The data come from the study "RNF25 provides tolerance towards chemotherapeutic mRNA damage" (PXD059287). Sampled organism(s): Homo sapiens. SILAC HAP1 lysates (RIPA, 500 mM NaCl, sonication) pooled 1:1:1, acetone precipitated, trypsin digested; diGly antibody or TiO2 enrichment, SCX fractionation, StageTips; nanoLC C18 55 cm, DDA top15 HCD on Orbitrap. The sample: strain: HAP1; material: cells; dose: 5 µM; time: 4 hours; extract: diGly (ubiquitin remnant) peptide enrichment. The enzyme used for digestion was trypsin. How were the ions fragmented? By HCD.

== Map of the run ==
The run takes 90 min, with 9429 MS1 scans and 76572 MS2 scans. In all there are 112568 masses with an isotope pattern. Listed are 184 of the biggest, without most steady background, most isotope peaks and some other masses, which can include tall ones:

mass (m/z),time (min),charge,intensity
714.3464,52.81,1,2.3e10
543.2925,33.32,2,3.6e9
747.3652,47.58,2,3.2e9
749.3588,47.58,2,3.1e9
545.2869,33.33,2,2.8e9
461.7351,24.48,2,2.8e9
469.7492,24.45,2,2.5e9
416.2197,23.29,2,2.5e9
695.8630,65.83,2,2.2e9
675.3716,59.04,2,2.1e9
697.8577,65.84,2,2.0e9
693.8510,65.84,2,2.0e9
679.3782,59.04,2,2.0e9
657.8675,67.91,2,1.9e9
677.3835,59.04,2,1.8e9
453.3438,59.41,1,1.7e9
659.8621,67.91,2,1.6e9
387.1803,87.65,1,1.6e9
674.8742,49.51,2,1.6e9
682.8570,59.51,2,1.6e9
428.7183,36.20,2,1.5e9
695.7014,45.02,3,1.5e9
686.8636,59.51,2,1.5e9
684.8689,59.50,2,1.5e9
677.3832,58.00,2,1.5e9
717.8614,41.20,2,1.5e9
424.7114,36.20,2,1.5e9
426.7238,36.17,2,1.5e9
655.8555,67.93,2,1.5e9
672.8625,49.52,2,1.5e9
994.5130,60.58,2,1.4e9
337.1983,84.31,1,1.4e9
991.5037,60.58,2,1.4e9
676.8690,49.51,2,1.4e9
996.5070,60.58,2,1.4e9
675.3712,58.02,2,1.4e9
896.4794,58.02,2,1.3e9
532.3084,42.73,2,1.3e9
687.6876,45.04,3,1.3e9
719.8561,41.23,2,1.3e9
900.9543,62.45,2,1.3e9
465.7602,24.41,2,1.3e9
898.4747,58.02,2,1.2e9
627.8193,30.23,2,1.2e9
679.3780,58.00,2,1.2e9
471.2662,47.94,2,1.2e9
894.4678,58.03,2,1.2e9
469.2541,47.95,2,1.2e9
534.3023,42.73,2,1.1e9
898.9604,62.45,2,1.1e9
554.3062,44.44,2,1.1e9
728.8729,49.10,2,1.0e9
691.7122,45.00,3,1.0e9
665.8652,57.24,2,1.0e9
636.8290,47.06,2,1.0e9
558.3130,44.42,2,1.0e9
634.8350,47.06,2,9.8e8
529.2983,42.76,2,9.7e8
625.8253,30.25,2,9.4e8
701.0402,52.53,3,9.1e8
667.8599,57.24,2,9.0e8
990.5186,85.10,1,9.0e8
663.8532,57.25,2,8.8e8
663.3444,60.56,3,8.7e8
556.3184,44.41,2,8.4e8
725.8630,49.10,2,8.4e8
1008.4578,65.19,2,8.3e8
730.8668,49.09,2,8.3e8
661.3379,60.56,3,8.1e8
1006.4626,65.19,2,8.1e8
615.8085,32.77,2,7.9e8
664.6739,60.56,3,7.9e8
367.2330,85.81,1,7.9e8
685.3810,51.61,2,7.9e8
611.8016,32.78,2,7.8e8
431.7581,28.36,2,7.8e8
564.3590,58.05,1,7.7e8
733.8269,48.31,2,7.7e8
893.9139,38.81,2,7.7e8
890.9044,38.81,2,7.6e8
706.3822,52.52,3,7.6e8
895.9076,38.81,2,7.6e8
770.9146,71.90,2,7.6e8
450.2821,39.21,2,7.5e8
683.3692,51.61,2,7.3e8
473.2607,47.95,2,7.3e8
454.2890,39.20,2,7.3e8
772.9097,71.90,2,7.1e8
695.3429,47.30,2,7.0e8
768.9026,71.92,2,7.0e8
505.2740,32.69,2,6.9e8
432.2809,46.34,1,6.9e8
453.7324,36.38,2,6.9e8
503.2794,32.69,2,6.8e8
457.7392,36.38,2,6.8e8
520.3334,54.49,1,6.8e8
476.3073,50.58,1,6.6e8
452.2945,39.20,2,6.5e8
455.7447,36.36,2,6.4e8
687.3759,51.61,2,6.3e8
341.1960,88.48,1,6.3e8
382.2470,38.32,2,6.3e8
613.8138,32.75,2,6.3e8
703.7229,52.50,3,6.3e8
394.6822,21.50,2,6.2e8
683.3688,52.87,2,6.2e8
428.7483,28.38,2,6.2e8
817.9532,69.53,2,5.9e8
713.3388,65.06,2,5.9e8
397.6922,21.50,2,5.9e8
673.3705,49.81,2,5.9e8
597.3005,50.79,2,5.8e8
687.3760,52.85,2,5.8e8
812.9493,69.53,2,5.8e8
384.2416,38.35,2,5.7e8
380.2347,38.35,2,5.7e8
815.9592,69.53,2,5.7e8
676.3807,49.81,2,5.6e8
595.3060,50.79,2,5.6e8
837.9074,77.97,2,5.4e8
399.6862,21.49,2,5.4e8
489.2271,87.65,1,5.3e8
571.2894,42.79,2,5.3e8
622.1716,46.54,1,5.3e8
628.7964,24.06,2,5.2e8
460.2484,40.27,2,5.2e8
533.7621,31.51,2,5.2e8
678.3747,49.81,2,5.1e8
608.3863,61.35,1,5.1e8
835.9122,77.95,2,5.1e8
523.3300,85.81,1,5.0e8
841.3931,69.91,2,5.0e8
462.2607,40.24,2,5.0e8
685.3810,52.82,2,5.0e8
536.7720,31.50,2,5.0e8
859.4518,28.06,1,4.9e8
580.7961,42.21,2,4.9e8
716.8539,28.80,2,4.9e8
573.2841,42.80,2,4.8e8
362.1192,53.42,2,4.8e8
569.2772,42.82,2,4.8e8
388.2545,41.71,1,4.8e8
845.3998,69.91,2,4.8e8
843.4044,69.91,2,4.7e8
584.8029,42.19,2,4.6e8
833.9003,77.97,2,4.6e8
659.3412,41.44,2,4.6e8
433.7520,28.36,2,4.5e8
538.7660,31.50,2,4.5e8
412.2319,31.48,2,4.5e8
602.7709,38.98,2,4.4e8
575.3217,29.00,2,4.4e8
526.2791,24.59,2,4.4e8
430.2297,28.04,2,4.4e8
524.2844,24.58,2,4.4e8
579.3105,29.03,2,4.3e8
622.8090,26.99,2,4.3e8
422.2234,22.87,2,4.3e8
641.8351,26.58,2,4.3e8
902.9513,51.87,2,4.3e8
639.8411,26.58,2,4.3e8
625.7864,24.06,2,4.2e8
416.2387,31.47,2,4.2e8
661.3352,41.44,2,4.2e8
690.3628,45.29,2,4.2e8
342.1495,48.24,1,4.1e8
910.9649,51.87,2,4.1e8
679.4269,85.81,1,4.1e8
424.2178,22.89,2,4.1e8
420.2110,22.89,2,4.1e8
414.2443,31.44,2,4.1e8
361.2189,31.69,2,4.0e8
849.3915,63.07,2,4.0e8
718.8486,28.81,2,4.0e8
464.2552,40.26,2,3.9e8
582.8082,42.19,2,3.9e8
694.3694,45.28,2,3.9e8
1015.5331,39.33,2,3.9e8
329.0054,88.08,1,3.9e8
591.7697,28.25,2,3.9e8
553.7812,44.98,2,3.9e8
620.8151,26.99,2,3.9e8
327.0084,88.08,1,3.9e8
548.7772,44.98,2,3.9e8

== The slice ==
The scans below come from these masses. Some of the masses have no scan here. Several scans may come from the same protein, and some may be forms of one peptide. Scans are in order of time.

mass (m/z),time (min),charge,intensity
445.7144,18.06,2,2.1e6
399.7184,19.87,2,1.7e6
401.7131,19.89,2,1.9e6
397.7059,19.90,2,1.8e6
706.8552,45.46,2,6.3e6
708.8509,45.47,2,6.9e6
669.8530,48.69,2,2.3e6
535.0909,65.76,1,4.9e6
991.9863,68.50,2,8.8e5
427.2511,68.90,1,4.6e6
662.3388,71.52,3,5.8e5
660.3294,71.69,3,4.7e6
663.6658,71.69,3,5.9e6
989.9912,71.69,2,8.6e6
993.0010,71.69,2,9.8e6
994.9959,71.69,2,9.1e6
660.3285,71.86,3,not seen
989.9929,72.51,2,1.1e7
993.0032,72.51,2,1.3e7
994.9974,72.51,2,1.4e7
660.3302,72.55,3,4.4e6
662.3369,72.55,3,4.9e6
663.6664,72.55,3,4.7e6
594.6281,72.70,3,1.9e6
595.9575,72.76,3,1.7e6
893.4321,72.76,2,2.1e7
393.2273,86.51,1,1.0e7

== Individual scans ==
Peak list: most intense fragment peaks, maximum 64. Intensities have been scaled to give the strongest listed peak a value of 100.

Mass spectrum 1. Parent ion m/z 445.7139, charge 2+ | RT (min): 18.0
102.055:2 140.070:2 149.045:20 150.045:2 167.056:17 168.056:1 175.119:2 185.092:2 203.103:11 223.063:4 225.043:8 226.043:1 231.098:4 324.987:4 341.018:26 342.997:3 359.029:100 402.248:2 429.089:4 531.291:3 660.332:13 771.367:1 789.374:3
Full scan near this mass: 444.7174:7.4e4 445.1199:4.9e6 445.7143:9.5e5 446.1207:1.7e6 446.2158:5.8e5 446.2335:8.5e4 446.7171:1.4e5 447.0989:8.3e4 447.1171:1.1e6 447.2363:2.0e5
Assignment: TEEENLR (0.99)
From: Cellular tumor antigen p53 (TP53, P04637)
Annotation:
mz,ion
102.055,imm E
175.119,y1+
203.103,a2+
231.098,b2+
402.248,y3+
531.291,y4+
660.332,y5+
771.367,y6-H2O+
789.374,y6+

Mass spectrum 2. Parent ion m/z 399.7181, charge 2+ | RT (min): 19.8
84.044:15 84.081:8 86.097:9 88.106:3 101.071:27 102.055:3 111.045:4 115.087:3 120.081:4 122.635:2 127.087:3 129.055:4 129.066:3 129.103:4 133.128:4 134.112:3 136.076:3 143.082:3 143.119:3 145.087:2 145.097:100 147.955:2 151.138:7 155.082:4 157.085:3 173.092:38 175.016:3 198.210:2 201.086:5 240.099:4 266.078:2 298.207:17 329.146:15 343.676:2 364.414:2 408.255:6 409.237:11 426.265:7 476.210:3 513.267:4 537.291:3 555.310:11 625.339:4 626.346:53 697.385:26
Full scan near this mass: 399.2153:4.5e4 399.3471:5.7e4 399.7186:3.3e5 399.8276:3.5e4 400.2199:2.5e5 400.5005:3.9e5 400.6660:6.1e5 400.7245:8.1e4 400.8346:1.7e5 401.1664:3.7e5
Assignment: TAAEQFK[+4.0251] (0.99)
From: Spindle and kinetochore-associated protein 2 (SKA2, Q8WVK7)
Annotation:
mz,ion
84.044,imm E-H2O
101.071,imm Q
102.055,imm E
115.087,AA-CO internal
120.081,imm F
133.128,y1-H2O+
134.112,y1-NH3+
143.082,AA internal
145.097,a2+
151.138,y1+
155.082,b2-H2O+
173.092,b2+
201.086,AE internal
298.207,y2+
329.146,AEQ internal
408.255,y3-H2O+
409.237,y3-NH3+
426.265,y3+
555.310,y4+
626.346,y5+
697.385,y6+

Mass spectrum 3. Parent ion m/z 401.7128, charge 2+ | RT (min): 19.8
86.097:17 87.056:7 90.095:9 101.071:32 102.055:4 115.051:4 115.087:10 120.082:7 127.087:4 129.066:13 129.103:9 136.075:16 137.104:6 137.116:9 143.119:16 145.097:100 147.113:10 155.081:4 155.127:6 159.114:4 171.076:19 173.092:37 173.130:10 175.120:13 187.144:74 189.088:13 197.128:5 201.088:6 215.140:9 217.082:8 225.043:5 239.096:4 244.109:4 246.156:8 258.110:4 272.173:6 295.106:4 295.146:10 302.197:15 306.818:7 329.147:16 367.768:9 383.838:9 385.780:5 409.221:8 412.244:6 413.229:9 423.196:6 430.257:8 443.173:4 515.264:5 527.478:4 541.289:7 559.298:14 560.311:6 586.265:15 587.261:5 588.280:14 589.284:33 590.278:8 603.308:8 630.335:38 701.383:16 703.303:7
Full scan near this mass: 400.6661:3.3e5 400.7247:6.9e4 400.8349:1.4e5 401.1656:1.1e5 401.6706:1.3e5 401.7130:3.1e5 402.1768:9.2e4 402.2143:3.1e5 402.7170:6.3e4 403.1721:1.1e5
Against scan 2, the neutral mass is about 3.99 Da heavier. The peaks in common include scan 2's b2+. Moved by the same mass: scan 2's y1+ to 155.127, y2+ to 302.197, y3+ to 430.257, y4+ to 559.298, y5+ to 630.335.
Assignment: TAAEQFK[+8.0142] (0.99)
From: Spindle and kinetochore-associated protein 2 (SKA2, Q8WVK7)
Annotation:
mz,ion
101.071,imm Q
102.055,imm E
120.082,imm F
137.116,y1-H2O+
145.097,a2+
155.081,b2-H2O+
155.127,y1+
173.092,b2+
302.197,y2+
329.147,AEQ internal
412.244,y3-H2O+
413.229,y3-NH3+
430.257,y3+
541.289,y4-H2O+
559.298,y4+
630.335,y5+

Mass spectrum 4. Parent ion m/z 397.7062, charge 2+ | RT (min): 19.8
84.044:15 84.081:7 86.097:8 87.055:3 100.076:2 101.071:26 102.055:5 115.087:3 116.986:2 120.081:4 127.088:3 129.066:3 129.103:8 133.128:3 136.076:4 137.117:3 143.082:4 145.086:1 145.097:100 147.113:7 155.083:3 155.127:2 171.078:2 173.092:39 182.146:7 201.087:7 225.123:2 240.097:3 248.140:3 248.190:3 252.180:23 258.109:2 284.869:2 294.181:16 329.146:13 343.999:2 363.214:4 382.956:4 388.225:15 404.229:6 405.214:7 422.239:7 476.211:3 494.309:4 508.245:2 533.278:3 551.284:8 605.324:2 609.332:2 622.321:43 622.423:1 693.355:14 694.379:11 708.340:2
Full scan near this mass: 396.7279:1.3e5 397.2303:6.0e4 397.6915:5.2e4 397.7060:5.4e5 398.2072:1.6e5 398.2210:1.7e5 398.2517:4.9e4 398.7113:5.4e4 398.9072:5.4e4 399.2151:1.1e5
Relative to scan 2, this peptide measures about 4.02 Da lighter. Shared peaks include that scan's b2+. Shifted by that mass: that scan's y1+ to 147.113, y2+ to 294.181, y3+ to 422.239, y4+ to 551.284, y5+ to 622.321.
Assignment: TAAEQFK (0.99)
From: Spindle and kinetochore-associated protein 2 (SKA2, Q8WVK7)
Annotation:
mz,ion
84.044,imm E-H2O
84.081,imm K-NH3
101.071,imm Q
102.055,imm E
115.087,AA-CO internal
120.081,imm F
129.103,y1-H2O+
143.082,AA internal
145.097,a2+
147.113,y1+
155.083,b2-H2O+
173.092,b2+
201.087,AE internal
240.097,EQ-H2O internal
258.109,EQ internal
294.181,y2+
329.146,AEQ internal
404.229,y3-H2O+
405.214,y3-NH3+
422.239,y3+
476.211,AEQF internal
533.278,y4-H2O+
551.284,y4+
622.321,y5+
693.355,y6+

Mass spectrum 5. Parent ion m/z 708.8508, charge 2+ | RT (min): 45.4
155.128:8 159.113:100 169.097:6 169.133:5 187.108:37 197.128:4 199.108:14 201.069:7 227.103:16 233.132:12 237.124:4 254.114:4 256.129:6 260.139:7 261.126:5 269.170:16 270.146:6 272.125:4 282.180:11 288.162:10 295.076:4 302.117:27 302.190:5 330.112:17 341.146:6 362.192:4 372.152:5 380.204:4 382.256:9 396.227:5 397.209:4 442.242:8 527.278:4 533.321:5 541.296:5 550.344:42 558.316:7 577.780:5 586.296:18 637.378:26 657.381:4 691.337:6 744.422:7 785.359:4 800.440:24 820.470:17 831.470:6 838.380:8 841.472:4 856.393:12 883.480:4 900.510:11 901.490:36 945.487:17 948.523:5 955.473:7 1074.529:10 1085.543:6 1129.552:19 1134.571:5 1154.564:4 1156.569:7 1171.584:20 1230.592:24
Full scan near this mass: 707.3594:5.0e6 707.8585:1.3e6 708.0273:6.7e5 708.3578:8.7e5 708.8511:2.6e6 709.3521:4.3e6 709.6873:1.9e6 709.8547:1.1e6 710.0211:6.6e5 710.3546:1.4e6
Assignment: SVTC[+125.0477]TYSPALNK[+8.0142] (0.90)
From: Cellular tumor antigen p53 (TP53, P04637)
Annotation:
mz,ion
155.128,y1+
159.113,a2+
169.097,b2-H2O+
187.108,b2+
256.129,SPA internal
269.170,y2+
270.146,b3-H2O+
282.180,PAL internal
302.117,TC[+125.0477]-CO internal
330.112,TC[+125.0477] internal
382.256,y3+
396.227,PALN internal
442.242,y8-H2O++
533.321,y5-NH3+
550.344,y5+
637.378,y6+
800.440,y7+
883.480,y8-H2O+
901.490,y8+
1129.552,y9+
1230.592,y10+

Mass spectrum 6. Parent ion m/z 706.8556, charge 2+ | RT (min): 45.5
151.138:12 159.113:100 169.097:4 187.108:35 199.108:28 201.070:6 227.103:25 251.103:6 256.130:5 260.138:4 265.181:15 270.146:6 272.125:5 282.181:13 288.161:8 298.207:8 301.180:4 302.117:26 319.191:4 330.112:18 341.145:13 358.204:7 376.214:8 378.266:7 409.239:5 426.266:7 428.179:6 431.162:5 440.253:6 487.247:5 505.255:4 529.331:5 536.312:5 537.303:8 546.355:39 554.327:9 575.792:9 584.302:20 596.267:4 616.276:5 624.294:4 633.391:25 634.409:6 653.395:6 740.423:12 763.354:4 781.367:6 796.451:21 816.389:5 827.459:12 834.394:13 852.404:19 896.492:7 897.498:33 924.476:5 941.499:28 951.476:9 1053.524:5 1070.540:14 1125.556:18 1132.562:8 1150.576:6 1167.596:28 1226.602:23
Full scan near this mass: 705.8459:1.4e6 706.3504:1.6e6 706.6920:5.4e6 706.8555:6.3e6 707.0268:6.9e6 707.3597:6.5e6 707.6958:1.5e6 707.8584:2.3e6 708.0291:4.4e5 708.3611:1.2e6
Relative to scan 5, this peptide measures about 3.99 Da lighter. Recurring here: that scan's b2+. Shifted by that mass: that scan's y1+ to 151.138, y2+ to 265.181, y3+ to 378.266, y5+ to 546.355, y6+ to 633.391.
Assignment: SVTC[+125.0477]TYSPALNK[+4.0251] (0.90)
From: Cellular tumor antigen p53 (TP53, P04637)
Annotation:
mz,ion
151.138,y1+
159.113,a2+
169.097,b2-H2O+
187.108,b2+
251.103,YS internal
256.130,SPA internal
265.181,y2+
270.146,b3-H2O+
282.181,PAL internal
302.117,TC[+125.0477]-CO internal
330.112,TC[+125.0477] internal
378.266,y3+
431.162,TC[+125.0477]T internal
440.253,y8-H2O++
529.331,y5-NH3+
546.355,y5+
633.391,y6+
796.451,y7+
897.498,y8+
1125.556,y9+
1226.602,y10+

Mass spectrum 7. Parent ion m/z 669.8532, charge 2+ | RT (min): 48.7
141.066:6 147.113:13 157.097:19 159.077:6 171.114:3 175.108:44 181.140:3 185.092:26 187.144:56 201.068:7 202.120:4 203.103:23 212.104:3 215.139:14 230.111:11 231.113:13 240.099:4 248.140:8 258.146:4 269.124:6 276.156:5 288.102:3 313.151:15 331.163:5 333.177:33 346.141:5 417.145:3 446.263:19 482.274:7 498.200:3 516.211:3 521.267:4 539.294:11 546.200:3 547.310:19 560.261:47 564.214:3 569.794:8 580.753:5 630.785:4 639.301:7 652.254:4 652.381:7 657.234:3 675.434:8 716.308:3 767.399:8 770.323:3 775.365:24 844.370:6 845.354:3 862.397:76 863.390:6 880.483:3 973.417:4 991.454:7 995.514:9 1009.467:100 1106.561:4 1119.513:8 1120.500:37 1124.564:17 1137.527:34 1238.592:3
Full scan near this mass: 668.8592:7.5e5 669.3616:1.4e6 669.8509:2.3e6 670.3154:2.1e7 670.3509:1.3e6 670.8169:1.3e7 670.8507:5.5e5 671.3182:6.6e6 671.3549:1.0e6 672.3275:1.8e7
Assignment: TLEDIDLGPTEK[+8.0142] (0.85)
From: Citramalyl-CoA lyase, mitochondrial (CLYBL, Q8N0X4)
Annotation:
mz,ion
187.144,a2+
215.139,b2+
482.274,y4+
539.294,y5+
652.381,y6+
767.399,y7+
880.483,y8+
995.514,y9+
1106.561,y10-H2O+
1124.564,y10+

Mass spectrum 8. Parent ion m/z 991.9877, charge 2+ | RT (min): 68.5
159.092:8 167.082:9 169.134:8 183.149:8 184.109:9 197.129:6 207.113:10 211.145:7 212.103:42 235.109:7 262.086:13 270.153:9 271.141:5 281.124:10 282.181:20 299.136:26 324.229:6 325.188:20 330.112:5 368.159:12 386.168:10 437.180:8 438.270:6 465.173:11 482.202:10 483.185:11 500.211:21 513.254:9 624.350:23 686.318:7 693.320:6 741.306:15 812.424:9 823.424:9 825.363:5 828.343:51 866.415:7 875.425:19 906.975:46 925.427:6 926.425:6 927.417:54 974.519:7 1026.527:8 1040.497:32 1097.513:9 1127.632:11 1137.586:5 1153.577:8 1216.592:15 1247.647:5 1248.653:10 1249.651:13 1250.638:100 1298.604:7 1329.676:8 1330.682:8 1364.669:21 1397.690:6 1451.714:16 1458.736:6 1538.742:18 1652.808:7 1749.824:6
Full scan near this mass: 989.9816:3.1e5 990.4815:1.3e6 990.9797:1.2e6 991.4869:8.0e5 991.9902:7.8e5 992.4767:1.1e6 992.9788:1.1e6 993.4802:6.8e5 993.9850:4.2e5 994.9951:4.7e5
Assignment: TC[+125.0477]PVQLW[+3.9949]VDSTPPPGTR (0.40)
From: Cellular tumor antigen p53 (TP53, P04637), if the peptide is right
Annotation:
mz,ion
159.092,imm W
330.112,b2+
624.350,y6+
812.424,y8+
1026.527,y10+
1216.592,y11+
1329.676,y12+
1330.682,y12+ isotope

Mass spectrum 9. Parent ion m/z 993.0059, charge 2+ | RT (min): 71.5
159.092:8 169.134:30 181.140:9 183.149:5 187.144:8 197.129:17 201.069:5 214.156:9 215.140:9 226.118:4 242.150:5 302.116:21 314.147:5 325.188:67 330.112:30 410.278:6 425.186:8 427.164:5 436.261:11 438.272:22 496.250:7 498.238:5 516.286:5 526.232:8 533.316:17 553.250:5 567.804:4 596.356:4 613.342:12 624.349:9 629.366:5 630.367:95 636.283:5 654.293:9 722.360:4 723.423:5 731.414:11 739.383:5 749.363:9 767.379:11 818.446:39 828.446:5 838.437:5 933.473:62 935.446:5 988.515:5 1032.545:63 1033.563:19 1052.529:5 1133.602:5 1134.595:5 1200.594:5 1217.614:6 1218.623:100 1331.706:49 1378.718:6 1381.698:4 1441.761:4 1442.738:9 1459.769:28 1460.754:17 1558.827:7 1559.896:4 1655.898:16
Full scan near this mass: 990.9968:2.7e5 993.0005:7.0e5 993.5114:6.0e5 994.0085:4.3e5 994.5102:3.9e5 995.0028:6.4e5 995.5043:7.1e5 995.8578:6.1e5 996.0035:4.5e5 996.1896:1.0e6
Assignment: TC[+125.0477]PVQLWVDSTPPPGTR[+6.0201] (0.90)
From: Cellular tumor antigen p53 (TP53, P04637)
Annotation:
mz,ion
159.092,imm W
169.134,PV-CO internal
181.140,y1+
197.129,PV internal
214.156,QL-CO internal
242.150,QL internal
302.116,a2+
325.188,PVQ internal
330.112,b2+
425.186,C[+125.0477]PV internal
427.164,b3+
436.261,y4+
438.272,PVQL internal
498.238,a4+
516.286,y5-NH3+
526.232,b4+
533.316,y5+
613.342,y6-NH3+
624.349,PVQLW internal
630.367,y6+
636.283,b5-H2O+
654.293,b5+
723.423,PVQLWV internal
731.414,y7+
739.383,a6+
749.363,b6-H2O+
767.379,b6+
818.446,y8+
828.446,y15++
933.473,y9+
935.446,b7-H2O+
1032.545,y10+
1052.529,b8+
1218.623,y11+
1331.706,y12+
1441.761,y13-H2O+
1442.738,y13-NH3+
1459.769,y13+
1558.827,y14+
1655.898,y15+

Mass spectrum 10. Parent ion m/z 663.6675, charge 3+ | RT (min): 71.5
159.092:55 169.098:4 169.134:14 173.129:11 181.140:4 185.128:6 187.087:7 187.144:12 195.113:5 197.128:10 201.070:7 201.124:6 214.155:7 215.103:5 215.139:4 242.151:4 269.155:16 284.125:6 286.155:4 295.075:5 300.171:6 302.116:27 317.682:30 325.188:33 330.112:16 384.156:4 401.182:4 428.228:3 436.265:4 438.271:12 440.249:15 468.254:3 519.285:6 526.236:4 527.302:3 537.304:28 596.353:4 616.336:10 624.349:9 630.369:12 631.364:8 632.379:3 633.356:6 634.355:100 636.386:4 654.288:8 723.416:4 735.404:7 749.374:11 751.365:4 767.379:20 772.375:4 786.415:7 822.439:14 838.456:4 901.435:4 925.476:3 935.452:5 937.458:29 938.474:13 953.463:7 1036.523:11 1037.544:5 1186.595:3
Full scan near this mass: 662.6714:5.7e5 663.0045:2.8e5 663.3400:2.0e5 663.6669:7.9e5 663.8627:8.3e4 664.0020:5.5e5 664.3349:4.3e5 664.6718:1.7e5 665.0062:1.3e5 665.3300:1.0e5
Compared with scan 9, the neutral mass is about 3.98 Da heavier. Recurring here: scan 9's b2+, b4+, b5+ and b6+. Moved by the same mass: that scan's y1+ to 185.128, y4+ to 440.249, y5+ to 537.304, y6+ to 634.355, y7+ to 735.404.
Assignment: TC[+125.0477]PVQLWVDSTPPPGTR[+10.0083] (0.90)
From: Cellular tumor antigen p53 (TP53, P04637)
Annotation:
mz,ion
159.092,imm W
169.134,PV-CO internal
185.128,y1+
195.113,PP internal
197.128,PV internal
214.155,QL-CO internal
215.103,VD internal
242.151,QL internal
269.155,y5++
286.155,WV internal
300.171,LW internal
302.116,a2+
317.682,y6++
325.188,y3-H2O+
330.112,b2+
401.182,WVD internal
428.228,QLW internal
438.271,PVQL internal
440.249,y4+
519.285,y5-H2O+
526.236,b4+
527.302,VQLW internal
537.304,y5+
616.336,y6-H2O+
624.349,PVQLW internal
634.355,y6+
654.288,b5+
723.416,PVQLWV internal
735.404,y7+
749.374,b6-H2O+
767.379,b6+
822.439,y8+
935.452,b7-H2O+
937.458,y9+
953.463,b7+
1036.523,y10+

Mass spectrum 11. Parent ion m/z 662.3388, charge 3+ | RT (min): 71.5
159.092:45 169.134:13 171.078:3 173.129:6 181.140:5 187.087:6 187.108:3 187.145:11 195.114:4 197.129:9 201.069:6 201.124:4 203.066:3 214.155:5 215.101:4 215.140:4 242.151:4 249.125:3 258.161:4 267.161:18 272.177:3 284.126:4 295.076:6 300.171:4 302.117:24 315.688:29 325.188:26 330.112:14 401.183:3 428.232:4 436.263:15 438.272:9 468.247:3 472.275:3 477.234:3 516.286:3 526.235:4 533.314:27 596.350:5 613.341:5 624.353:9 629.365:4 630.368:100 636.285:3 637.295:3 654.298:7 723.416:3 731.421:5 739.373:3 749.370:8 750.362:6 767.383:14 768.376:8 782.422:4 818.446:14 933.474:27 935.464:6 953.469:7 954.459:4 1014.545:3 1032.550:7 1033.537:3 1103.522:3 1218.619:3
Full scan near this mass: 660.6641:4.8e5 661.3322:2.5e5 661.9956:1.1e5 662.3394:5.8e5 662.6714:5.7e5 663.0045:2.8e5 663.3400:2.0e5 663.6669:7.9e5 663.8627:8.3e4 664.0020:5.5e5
Same neutral mass as scan 9, at another charge and at about the same time. Shared peaks include scan 9's y4+, y5+, y6+, y7+, y8+, y9+, y10+ and y11+.
Assignment: TC[+125.0477]PVQLWVDSTPPPGTR[+6.0201] (0.90)
From: Cellular tumor antigen p53 (TP53, P04637)
Annotation:
mz,ion
159.092,imm W
169.134,PV-CO internal
181.140,y1+
187.108,VD-CO internal
195.114,PP internal
197.129,PV internal
203.066,DS internal
214.155,QL-CO internal
215.101,VD internal
242.151,QL internal
267.161,y5++
272.177,LW-CO internal
300.171,LW internal
302.117,a2+
315.688,y6++
325.188,PVQ internal
330.112,b2+
401.183,WVD internal
428.232,QLW internal
436.263,y4+
438.272,PVQL internal
516.286,y5-NH3+
526.235,b4+
533.314,y5+
613.341,y6-NH3+
624.353,PVQLW internal
630.368,y6+
636.285,b5-H2O+
654.298,b5+
723.416,PVQLWV internal
731.421,y7+
749.370,b6-H2O+
750.362,b6-NH3+
767.383,b6+
818.446,y8+
933.474,y9+
953.469,b7+
1014.545,y10-H2O+
1032.550,y10+
1218.619,y11+

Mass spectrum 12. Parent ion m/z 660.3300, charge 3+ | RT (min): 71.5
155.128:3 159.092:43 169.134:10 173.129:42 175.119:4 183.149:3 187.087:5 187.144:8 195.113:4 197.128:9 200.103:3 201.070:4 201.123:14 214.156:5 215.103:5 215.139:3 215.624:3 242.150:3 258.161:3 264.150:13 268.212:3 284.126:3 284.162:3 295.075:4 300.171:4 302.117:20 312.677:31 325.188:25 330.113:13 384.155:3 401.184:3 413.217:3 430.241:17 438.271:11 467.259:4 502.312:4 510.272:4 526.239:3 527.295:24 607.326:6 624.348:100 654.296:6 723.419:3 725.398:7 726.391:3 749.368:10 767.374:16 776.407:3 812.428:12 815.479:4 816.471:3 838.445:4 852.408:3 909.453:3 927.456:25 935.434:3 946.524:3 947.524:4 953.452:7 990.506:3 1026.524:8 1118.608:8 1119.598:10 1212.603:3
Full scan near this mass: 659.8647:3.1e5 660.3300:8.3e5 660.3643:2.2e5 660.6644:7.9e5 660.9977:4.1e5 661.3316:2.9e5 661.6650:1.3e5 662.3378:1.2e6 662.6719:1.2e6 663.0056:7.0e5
Compared with scan 11, this peptide measures about 6.03 Da lighter. The peaks in common include scan 11's b2+, b4+, b5+, b6+ and b7+. Moved by the same mass, divided by the ion's charge: scan 11's y1+ to 175.119, y4+ to 430.241, y5+ to 527.295, y5++ to 264.150, y6+ to 624.348.
Assignment: TC[+125.0477]PVQLWVDSTPPPGTR (0.90)
From: Cellular tumor antigen p53 (TP53, P04637)
Annotation:
mz,ion
159.092,imm W
169.134,PV-CO internal
175.119,y1+
195.113,PP internal
197.128,PV internal
214.156,QL-CO internal
215.103,VD internal
215.624,y4++
242.150,QL internal
264.150,y5++
300.171,LW internal
302.117,a2+
312.677,y6++
325.188,PVQ internal
330.113,b2+
401.184,WVD internal
413.217,y4-NH3+
430.241,y4+
438.271,PVQL internal
510.272,y5-NH3+
526.239,b4+
527.295,y5+
607.326,y6-NH3+
624.348,y6+
654.296,b5+
723.419,PVQLWV internal
725.398,y7+
749.368,b6-H2O+
767.374,b6+
812.428,y8+
909.453,y9-H2O+
927.456,y9+
953.452,b7+
1026.524,y10+
1212.603,y11+

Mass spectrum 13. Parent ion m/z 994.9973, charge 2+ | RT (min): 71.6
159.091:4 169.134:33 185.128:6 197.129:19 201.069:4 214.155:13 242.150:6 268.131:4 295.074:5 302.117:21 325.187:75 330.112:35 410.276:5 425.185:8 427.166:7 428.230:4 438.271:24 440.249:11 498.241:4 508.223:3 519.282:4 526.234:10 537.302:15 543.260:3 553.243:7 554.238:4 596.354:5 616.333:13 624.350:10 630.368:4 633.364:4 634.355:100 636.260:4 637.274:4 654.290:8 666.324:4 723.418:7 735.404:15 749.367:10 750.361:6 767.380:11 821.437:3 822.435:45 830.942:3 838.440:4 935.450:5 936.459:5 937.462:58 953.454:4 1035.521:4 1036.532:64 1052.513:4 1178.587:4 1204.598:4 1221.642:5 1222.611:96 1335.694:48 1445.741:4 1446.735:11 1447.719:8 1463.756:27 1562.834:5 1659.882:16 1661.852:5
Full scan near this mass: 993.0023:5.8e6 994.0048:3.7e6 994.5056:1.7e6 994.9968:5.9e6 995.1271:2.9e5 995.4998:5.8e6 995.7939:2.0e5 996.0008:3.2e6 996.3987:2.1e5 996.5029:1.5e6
The same neutral mass as scan 10, in a different charge state and at about the same time. Shared peaks include scan 10's y1+, y4+, y5+, y6+, y7+, y8+, y9+ and y10+.
Assignment: TC[+125.0477]PVQLWVDSTPPPGTR[+10.0083] (0.90)
From: Cellular tumor antigen p53 (TP53, P04637)
Annotation:
mz,ion
159.091,imm W
169.134,PV-CO internal
185.128,y1+
197.129,PV internal
214.155,QL-CO internal
242.150,QL internal
302.117,a2+
325.187,y3-H2O+
330.112,b2+
425.185,C[+125.0477]PV internal
427.166,b3+
428.230,QLW internal
438.271,PVQL internal
440.249,y4+
498.241,a4+
508.223,b4-H2O+
526.234,b4+
537.302,y5+
553.243,C[+125.0477]PVQ internal
624.350,PVQLW internal
634.355,y6+
654.290,b5+
723.418,PVQLWV internal
735.404,y7+
749.367,b6-H2O+
767.380,b6+
821.437,y15-H2O++
822.435,y8+
935.450,b7-H2O+
936.459,b7-H2O+ isotope
937.462,y9+
953.454,b7+
1036.532,y10+
1204.598,y11-H2O+
1222.611,y11+
1335.694,y12+
1445.741,y13-H2O+
1446.735,y13-NH3+
1463.756,y13+
1562.834,y14+
1659.882,y15+

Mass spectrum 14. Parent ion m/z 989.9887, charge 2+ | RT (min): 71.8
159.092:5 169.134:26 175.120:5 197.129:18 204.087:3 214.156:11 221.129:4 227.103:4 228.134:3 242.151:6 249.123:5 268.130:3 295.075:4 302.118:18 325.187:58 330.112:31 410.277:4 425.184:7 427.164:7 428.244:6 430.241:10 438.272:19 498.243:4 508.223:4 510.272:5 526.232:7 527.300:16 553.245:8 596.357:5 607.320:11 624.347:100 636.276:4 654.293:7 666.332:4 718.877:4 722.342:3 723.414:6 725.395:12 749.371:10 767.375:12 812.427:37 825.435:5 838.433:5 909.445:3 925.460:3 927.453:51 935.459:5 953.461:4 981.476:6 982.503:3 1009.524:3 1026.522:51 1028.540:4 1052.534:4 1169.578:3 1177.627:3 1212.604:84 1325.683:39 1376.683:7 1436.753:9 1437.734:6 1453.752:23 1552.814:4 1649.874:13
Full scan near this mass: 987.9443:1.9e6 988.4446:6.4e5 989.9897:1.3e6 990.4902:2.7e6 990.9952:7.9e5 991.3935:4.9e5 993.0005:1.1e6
Same neutral mass as scan 12, at another charge and at about the same time. Recurring here: that scan's y4+, y5+, y6+, y7+, y8+, y9+, y10+ and y11+.
Assignment: TC[+125.0477]PVQLWVDSTPPPGTR (0.90)
From: Cellular tumor antigen p53 (TP53, P04637)
Annotation:
mz,ion
159.092,imm W
169.134,PV-CO internal
175.120,y1+
197.129,PV internal
214.156,QL-CO internal
228.134,VQ internal
242.151,QL internal
302.118,a2+
325.187,PVQ internal
330.112,b2+
425.184,C[+125.0477]PV internal
427.164,b3+
430.241,y4+
438.272,PVQL internal
508.223,b4-H2O+
510.272,y5-NH3+
526.232,b4+
527.300,y5+
553.245,C[+125.0477]PVQ internal
607.320,y6-NH3+
624.347,y6+
636.276,b5-H2O+
654.293,b5+
725.395,y7+
749.371,b6-H2O+
767.375,b6+
812.427,y8+
825.435,y15++
909.445,y9-H2O+
925.460,a7+
927.453,y9+
953.461,b7+
981.476,p-NH3++
1026.522,y10+
1052.534,b8+
1212.604,y11+
1325.683,y12+
1453.752,y13+
1552.814,y14+
1649.874,y15+

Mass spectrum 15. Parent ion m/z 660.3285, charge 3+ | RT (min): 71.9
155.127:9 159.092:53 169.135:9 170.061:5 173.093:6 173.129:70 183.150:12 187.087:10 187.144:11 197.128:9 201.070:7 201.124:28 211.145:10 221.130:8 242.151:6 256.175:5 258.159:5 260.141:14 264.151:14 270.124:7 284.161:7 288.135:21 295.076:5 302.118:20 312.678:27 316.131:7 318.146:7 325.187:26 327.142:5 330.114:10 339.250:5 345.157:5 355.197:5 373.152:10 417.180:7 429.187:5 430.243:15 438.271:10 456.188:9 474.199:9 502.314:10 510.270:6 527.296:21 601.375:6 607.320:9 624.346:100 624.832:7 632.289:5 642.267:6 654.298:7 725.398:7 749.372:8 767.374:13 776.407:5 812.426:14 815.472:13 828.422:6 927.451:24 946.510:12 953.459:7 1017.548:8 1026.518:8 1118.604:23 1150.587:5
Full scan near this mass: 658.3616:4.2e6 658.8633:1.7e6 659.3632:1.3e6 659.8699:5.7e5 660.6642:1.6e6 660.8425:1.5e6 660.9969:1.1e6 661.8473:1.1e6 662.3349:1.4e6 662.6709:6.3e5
The same neutral mass as scan 14, at another charge and at about the same time. Shared peaks include scan 14's b7+, y4+, y5+, y6+, y7+, y8+, y9+ and y10+.
Assignment: TC[+125.0477]PVQLWVDSTPPPGTR (0.90)
From: Cellular tumor antigen p53 (TP53, P04637)
Annotation:
mz,ion
159.092,imm W
169.135,PV-CO internal
197.128,PV internal
242.151,QL internal
258.159,y2-H2O+
264.151,y5++
302.118,a2+
312.678,y6++
325.187,PVQ internal
330.114,b2+
430.243,y4+
438.271,PVQL internal
510.270,y5-NH3+
527.296,y5+
607.320,y6-NH3+
624.346,y6+
654.298,b5+
725.398,y7+
749.372,b6-H2O+
767.374,b6+
812.426,y8+
927.451,y9+
953.459,b7+
1026.518,y10+

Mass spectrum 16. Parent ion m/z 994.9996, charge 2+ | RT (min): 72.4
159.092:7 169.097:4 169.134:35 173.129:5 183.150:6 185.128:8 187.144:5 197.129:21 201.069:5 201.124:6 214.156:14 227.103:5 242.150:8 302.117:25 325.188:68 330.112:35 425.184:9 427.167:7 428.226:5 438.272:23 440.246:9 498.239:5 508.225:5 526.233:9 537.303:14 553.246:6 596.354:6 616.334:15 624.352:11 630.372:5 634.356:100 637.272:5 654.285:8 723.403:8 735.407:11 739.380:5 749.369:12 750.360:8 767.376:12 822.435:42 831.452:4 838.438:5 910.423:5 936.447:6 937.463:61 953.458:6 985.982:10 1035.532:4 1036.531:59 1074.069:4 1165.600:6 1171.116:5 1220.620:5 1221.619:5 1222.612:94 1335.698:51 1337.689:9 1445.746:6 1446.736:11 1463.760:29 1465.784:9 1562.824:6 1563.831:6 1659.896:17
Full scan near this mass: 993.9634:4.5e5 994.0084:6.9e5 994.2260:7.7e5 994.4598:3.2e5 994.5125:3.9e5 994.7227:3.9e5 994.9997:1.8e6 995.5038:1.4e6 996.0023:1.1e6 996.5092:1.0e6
The same neutral mass as scan 10, in a different charge state. The peaks in common include that scan's y1+, y4+, y5+, y6+, y7+, y8+, y9+ and y10+.
Assignment: TC[+125.0477]PVQLWVDSTPPPGTR[+10.0083] (0.90)
From: Cellular tumor antigen p53 (TP53, P04637)
Annotation:
mz,ion
159.092,imm W
169.134,PV-CO internal
185.128,y1+
197.129,PV internal
214.156,QL-CO internal
242.150,QL internal
302.117,a2+
325.188,y3-H2O+
330.112,b2+
425.184,C[+125.0477]PV internal
427.167,b3+
438.272,PVQL internal
440.246,y4+
498.239,a4+
508.225,b4-H2O+
526.233,b4+
537.303,y5+
553.246,C[+125.0477]PVQ internal
624.352,PVQLW internal
634.356,y6+
637.272,b5-NH3+
735.407,y7+
739.380,a6+
749.369,b6-H2O+
767.376,b6+
822.435,y8+
937.463,y9+
953.458,b7+
985.982,p-H2O++
1036.531,y10+
1222.612,y11+
1335.698,y12+
1445.746,y13-H2O+
1446.736,y13-NH3+
1463.760,y13+
1562.824,y14+
1563.831,y14+ isotope

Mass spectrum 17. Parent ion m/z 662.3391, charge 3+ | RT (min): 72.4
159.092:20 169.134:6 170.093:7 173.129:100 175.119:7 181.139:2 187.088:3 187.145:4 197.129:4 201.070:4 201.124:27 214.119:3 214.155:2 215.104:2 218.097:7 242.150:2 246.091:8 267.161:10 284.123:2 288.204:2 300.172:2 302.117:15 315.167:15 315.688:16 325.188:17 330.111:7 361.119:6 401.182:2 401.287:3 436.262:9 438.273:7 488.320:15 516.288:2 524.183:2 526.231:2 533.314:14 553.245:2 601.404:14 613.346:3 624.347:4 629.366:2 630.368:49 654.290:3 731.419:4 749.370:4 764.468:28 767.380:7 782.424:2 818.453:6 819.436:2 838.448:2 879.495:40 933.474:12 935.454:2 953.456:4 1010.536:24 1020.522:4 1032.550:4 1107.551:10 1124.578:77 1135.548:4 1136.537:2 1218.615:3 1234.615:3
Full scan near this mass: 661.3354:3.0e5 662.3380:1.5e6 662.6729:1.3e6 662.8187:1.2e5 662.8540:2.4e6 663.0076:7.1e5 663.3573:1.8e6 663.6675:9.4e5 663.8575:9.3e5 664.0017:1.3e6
The same precursor as scan 11. The peaks in common include that scan's y5++, y6+, y6++, y7+, y8+, y9+, y10+ and y11+.
Assignment: TC[+125.0477]PVQLWVDSTPPPGTR[+6.0201] (0.90)
From: Cellular tumor antigen p53 (TP53, P04637)
Annotation:
mz,ion
159.092,imm W
181.139,y1+
267.161,y5++
302.117,a2+
315.688,y6++
325.188,PVQ internal
330.111,b2+
401.182,WVD internal
436.262,y4+
438.273,PVQL internal
516.288,y5-NH3+
526.231,b4+
533.314,y5+
553.245,C[+125.0477]PVQ internal
613.346,y6-NH3+
624.347,PVQLW internal
630.368,y6+
654.290,b5+
731.419,y7+
749.370,b6-H2O+
767.380,b6+
818.453,y8+
819.436,y15-H2O++
933.474,y9+
935.454,b7-H2O+
953.456,b7+
1032.550,y10+
1218.615,y11+

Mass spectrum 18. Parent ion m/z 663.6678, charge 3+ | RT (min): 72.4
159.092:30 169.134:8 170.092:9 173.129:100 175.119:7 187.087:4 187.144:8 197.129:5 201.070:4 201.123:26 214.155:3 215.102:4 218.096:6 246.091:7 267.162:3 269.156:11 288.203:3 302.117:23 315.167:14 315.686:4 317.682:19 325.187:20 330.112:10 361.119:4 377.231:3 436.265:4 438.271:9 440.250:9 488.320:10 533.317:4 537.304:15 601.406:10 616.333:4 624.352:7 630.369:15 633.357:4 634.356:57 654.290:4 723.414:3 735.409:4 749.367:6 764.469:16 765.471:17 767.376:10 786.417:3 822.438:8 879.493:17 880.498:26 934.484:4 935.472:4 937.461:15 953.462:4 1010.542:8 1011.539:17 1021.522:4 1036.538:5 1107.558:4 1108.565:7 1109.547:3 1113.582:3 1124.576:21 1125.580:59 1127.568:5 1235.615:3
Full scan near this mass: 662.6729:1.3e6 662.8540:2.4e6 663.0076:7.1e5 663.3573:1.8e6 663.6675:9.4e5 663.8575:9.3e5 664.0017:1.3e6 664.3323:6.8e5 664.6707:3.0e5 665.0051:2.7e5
Same precursor as scan 10. The peaks in common include scan 10's y5+, y5++, y6+, y6++, y7+, y8+, y9+ and y10+.
Assignment: TC[+125.0477]PVQLWVDSTPPPGTR[+10.0083] (0.90)
From: Cellular tumor antigen p53 (TP53, P04637)
Annotation:
mz,ion
159.092,imm W
269.156,y5++
302.117,a2+
317.682,y6++
325.187,y3-H2O+
330.112,b2+
438.271,PVQL internal
440.250,y4+
537.304,y5+
624.352,PVQLW internal
634.356,y6+
654.290,b5+
735.409,y7+
749.367,b6-H2O+
767.376,b6+
822.438,y8+
935.472,y16-H2O++
937.461,y9+
953.462,b7+
1036.538,y10+

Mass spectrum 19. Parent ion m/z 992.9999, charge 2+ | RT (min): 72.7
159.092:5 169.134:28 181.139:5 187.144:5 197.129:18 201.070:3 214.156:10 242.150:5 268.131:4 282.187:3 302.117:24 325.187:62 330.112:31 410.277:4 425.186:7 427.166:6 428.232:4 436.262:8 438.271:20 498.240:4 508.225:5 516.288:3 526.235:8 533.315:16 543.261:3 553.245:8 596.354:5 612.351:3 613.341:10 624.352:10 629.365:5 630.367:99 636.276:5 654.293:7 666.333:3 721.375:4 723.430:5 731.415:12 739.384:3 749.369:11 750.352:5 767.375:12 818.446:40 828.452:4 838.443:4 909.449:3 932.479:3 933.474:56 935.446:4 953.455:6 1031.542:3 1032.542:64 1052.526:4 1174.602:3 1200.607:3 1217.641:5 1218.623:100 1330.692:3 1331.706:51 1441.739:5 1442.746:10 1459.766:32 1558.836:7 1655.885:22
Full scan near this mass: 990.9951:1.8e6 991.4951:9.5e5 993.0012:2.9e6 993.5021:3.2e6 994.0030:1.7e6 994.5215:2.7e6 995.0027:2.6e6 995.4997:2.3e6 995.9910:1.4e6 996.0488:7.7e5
Same neutral mass as scan 11, at another charge. Recurring here: scan 11's y4+, y5+, y6+, y7+, y8+, y9+, y10+ and y11+.
Assignment: TC[+125.0477]PVQLWVDSTPPPGTR[+6.0201] (0.90)
From: Cellular tumor antigen p53 (TP53, P04637)
Annotation:
mz,ion
159.092,imm W
169.134,PV-CO internal
181.139,y1+
197.129,PV internal
214.156,QL-CO internal
242.150,QL internal
282.187,y2+
302.117,a2+
325.187,PVQ internal
330.112,b2+
425.186,C[+125.0477]PV internal
427.166,b3+
428.232,QLW internal
436.262,y4+
438.271,PVQL internal
498.240,a4+
508.225,b4-H2O+
516.288,y5-NH3+
526.235,b4+
533.315,y5+
553.245,C[+125.0477]PVQ internal
612.351,y6-H2O+
613.341,y6-NH3+
624.352,PVQLW internal
630.367,y6+
636.276,b5-H2O+
654.293,b5+
721.375,y13-H2O++
731.415,y7+
739.384,a6+
749.369,b6-H2O+
750.352,b6-NH3+
767.375,b6+
818.446,y8+
828.452,y15++
933.474,y9+
935.446,b7-H2O+
953.455,b7+
1032.542,y10+
1052.526,b8+
1200.607,y11-H2O+
1218.623,y11+
1331.706,y12+
1442.746,y13-NH3+
1459.766,y13+
1558.836,y14+
1655.885,y15+

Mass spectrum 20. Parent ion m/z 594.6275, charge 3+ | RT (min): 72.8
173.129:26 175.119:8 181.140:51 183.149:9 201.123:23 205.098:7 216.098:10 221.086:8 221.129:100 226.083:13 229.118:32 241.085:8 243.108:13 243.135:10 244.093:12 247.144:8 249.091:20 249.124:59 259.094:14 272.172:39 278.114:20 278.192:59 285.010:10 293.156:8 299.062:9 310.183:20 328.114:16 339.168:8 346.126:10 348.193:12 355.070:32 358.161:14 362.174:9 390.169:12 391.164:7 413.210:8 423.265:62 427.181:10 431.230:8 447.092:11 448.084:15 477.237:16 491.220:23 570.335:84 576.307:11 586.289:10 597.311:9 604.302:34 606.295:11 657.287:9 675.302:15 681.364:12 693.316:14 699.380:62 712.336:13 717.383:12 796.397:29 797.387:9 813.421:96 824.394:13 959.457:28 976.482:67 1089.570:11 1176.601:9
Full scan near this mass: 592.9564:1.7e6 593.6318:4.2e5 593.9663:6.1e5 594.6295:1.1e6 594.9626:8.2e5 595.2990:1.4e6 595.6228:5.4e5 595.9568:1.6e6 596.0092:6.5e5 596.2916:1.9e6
Assignment: TFVEESIYNEFLER[+6.0201] (0.99)
From: Aldehyde dehydrogenase X, mitochondrial (ALDH1B1, P30837)
Annotation:
mz,ion
173.129,SI-CO internal
181.140,y1+
201.123,SI internal
216.098,NE-CO internal
221.129,a2+
226.083,NE-H2O internal
229.118,VE internal
241.085,EE-H2O internal
243.135,LE internal
244.093,NE internal
247.144,FV internal
249.124,b2+
259.094,EE internal
278.114,YN internal
293.156,y2-NH3+
310.183,y2+
328.114,EES-H2O internal
346.126,EES internal
348.193,b3+
358.161,VEE internal
391.164,NEF internal
423.265,y3+
477.237,b4+
570.335,y4+
675.302,b6-H2O+
681.364,y5-H2O+
693.316,b6+
699.380,y5+
796.397,y6-NH3+
813.421,y6+
959.457,y7-NH3+
976.482,y7+
1089.570,y8+
1176.601,y9+

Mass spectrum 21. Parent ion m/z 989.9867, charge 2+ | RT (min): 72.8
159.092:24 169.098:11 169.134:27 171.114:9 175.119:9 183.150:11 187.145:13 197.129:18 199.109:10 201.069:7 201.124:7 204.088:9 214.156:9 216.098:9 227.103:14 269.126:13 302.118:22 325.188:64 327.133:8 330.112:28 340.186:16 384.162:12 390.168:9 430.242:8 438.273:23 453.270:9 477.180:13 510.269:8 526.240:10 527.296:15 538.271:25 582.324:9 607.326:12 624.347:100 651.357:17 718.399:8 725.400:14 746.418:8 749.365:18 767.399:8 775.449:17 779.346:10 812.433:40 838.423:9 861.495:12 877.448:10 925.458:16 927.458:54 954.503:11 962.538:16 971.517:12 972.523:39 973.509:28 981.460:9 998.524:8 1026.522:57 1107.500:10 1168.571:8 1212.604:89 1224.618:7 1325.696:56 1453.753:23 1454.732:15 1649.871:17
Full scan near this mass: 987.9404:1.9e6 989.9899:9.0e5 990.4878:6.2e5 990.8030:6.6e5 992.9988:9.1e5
The same precursor as scan 14. The peaks in common include scan 14's y7+, y8+, y9+, y10+, y11+, y12+, y13+ and y15+.
Assignment: TC[+125.0477]PVQLWVDSTPPPGTR (0.90)
From: Cellular tumor antigen p53 (TP53, P04637)
Annotation:
mz,ion
159.092,imm W
169.134,PV-CO internal
171.114,TP-CO internal
175.119,y1+
197.129,PV internal
199.109,TP internal
302.118,a2+
325.188,PVQ internal
330.112,b2+
430.242,y4+
438.273,PVQL internal
510.269,y5-NH3+
526.240,b4+
527.296,y5+
607.326,y6-NH3+
624.347,y6+
725.400,y7+
749.365,b6-H2O+
812.433,y8+
927.458,y9+
1026.522,y10+
1212.604,y11+
1325.696,y12+
1453.753,y13+
1649.871,y15+

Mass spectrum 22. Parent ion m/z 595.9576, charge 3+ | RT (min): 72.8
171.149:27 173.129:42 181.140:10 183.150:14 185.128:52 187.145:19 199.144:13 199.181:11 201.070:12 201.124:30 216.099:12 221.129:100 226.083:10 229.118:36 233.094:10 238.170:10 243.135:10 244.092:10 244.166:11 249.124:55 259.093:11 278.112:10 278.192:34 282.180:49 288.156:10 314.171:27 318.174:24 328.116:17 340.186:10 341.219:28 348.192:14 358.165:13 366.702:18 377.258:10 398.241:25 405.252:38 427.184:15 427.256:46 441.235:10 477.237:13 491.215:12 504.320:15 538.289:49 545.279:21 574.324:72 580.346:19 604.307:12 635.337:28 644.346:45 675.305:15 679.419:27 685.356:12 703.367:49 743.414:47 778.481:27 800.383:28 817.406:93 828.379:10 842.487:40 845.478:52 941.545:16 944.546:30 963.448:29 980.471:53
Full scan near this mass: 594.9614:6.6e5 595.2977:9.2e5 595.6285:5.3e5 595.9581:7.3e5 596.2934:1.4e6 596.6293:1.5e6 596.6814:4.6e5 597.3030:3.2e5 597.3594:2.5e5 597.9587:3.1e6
Compared with scan 20, the neutral mass is about 3.99 Da heavier. Recurring here: that scan's b2+, b3+ and b4+. Shifted by that mass: that scan's y1+ to 185.128, y2+ to 314.171, y3+ to 427.256, y4+ to 574.324, y5+ to 703.367.
Assignment: TFVEESIYNEFLER[+10.0083] (0.99)
From: Aldehyde dehydrogenase X, mitochondrial (ALDH1B1, P30837)
Annotation:
mz,ion
185.128,y1+
221.129,a2+
249.124,b2+
314.171,y2+
348.192,b3+
358.165,VEE internal
427.256,y3+
477.237,b4+
574.324,y4+
675.305,b6-H2O+
685.356,y5-H2O+
703.367,y5+
800.383,y6-NH3+
817.406,y6+
963.448,y7-NH3+
980.471,y7+

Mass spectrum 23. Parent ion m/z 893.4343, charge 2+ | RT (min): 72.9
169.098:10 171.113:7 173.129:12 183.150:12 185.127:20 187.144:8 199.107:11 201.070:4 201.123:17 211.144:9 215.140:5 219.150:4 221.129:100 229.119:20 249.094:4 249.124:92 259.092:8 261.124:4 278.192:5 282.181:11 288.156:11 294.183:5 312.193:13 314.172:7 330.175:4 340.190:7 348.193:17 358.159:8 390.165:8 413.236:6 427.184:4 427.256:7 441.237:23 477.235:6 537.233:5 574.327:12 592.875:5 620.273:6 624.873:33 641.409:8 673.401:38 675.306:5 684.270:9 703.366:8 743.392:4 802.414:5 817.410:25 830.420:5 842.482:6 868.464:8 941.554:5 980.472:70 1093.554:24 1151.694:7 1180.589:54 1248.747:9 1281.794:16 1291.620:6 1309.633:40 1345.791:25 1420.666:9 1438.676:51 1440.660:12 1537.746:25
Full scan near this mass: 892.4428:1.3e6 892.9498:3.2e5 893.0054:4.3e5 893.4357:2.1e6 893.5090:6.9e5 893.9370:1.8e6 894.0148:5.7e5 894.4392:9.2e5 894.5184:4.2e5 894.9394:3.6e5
Same neutral mass as scan 22, in a different charge state and at about the same time. The peaks in common include scan 22's b4+, y1+, y2+, y3+, y4+, y5+, y6+ and y7+.
Assignment: TFVEESIYNEFLER[+10.0083] (0.99)
From: Aldehyde dehydrogenase X, mitochondrial (ALDH1B1, P30837)
Annotation:
mz,ion
173.129,SI-CO internal
185.127,y1+
201.123,SI internal
221.129,a2+
229.119,VE internal
249.124,b2+
259.092,EE internal
314.172,y2+
348.193,b3+
358.159,VEE internal
427.256,y3+
477.235,b4+
574.327,y4+
675.306,b6-H2O+
703.366,y5+
817.410,y6+
980.472,y7+
1093.554,y8+
1180.589,y9+
1291.620,y10-H2O+
1309.633,y10+
1420.666,y11-H2O+
1438.676,y11+
1537.746,y12+

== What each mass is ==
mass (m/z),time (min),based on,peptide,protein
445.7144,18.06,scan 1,TEEENLR,TP53
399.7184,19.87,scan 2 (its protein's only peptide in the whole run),TAAEQFK[+4.0251],SKA2 (rests on one peptide)
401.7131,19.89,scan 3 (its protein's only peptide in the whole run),TAAEQFK[+8.0142],SKA2 (rests on one peptide)
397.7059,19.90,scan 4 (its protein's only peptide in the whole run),TAAEQFK,SKA2 (rests on one peptide)
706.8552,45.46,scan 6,SVTC[+125.0477]TYSPALNK[+4.0251],TP53
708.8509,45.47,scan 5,SVTC[+125.0477]TYSPALNK[+8.0142],TP53
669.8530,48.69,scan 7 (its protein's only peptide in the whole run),TLEDIDLGPTEK[+8.0142],CLYBL (rests on one peptide)
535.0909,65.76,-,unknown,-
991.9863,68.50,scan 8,TC[+125.0477]PVQLW[+3.9949]VDSTPPPGTR (only a guess),"TP53, if the peptide is right"
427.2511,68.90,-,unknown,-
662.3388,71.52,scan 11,TC[+125.0477]PVQLWVDSTPPPGTR[+6.0201],TP53
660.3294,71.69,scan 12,TC[+125.0477]PVQLWVDSTPPPGTR,TP53
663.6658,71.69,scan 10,TC[+125.0477]PVQLWVDSTPPPGTR[+10.0083],TP53
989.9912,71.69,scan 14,TC[+125.0477]PVQLWVDSTPPPGTR,TP53
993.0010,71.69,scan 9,TC[+125.0477]PVQLWVDSTPPPGTR[+6.0201],TP53
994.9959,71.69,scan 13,TC[+125.0477]PVQLWVDSTPPPGTR[+10.0083],TP53
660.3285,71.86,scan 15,TC[+125.0477]PVQLWVDSTPPPGTR,TP53
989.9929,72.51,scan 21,TC[+125.0477]PVQLWVDSTPPPGTR,TP53
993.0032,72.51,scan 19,TC[+125.0477]PVQLWVDSTPPPGTR[+6.0201],TP53
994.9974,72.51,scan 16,TC[+125.0477]PVQLWVDSTPPPGTR[+10.0083],TP53
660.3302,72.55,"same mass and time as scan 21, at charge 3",TC[+125.0477]PVQLWVDSTPPPGTR,TP53
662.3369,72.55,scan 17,TC[+125.0477]PVQLWVDSTPPPGTR[+6.0201],TP53
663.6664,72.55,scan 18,TC[+125.0477]PVQLWVDSTPPPGTR[+10.0083],TP53
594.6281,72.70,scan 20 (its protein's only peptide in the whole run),TFVEESIYNEFLER[+6.0201],ALDH1B1 (rests on one peptide)
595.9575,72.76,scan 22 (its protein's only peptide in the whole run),TFVEESIYNEFLER[+10.0083],ALDH1B1 (rests on one peptide)
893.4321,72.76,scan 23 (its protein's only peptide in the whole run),TFVEESIYNEFLER[+10.0083],ALDH1B1 (rests on one peptide)
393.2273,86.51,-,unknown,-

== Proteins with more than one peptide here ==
- Scans 1, 5, 6, 9, 10, 11, 12, 13, 14, 15, 16, 17, 18, 19 and 21: 3 peptides of Cellular tumor antigen p53 (TP53, P04637). These scans cover residues 121-132, 140-156 and 284-290 of its 393 residues. Scan 8 may belong here too.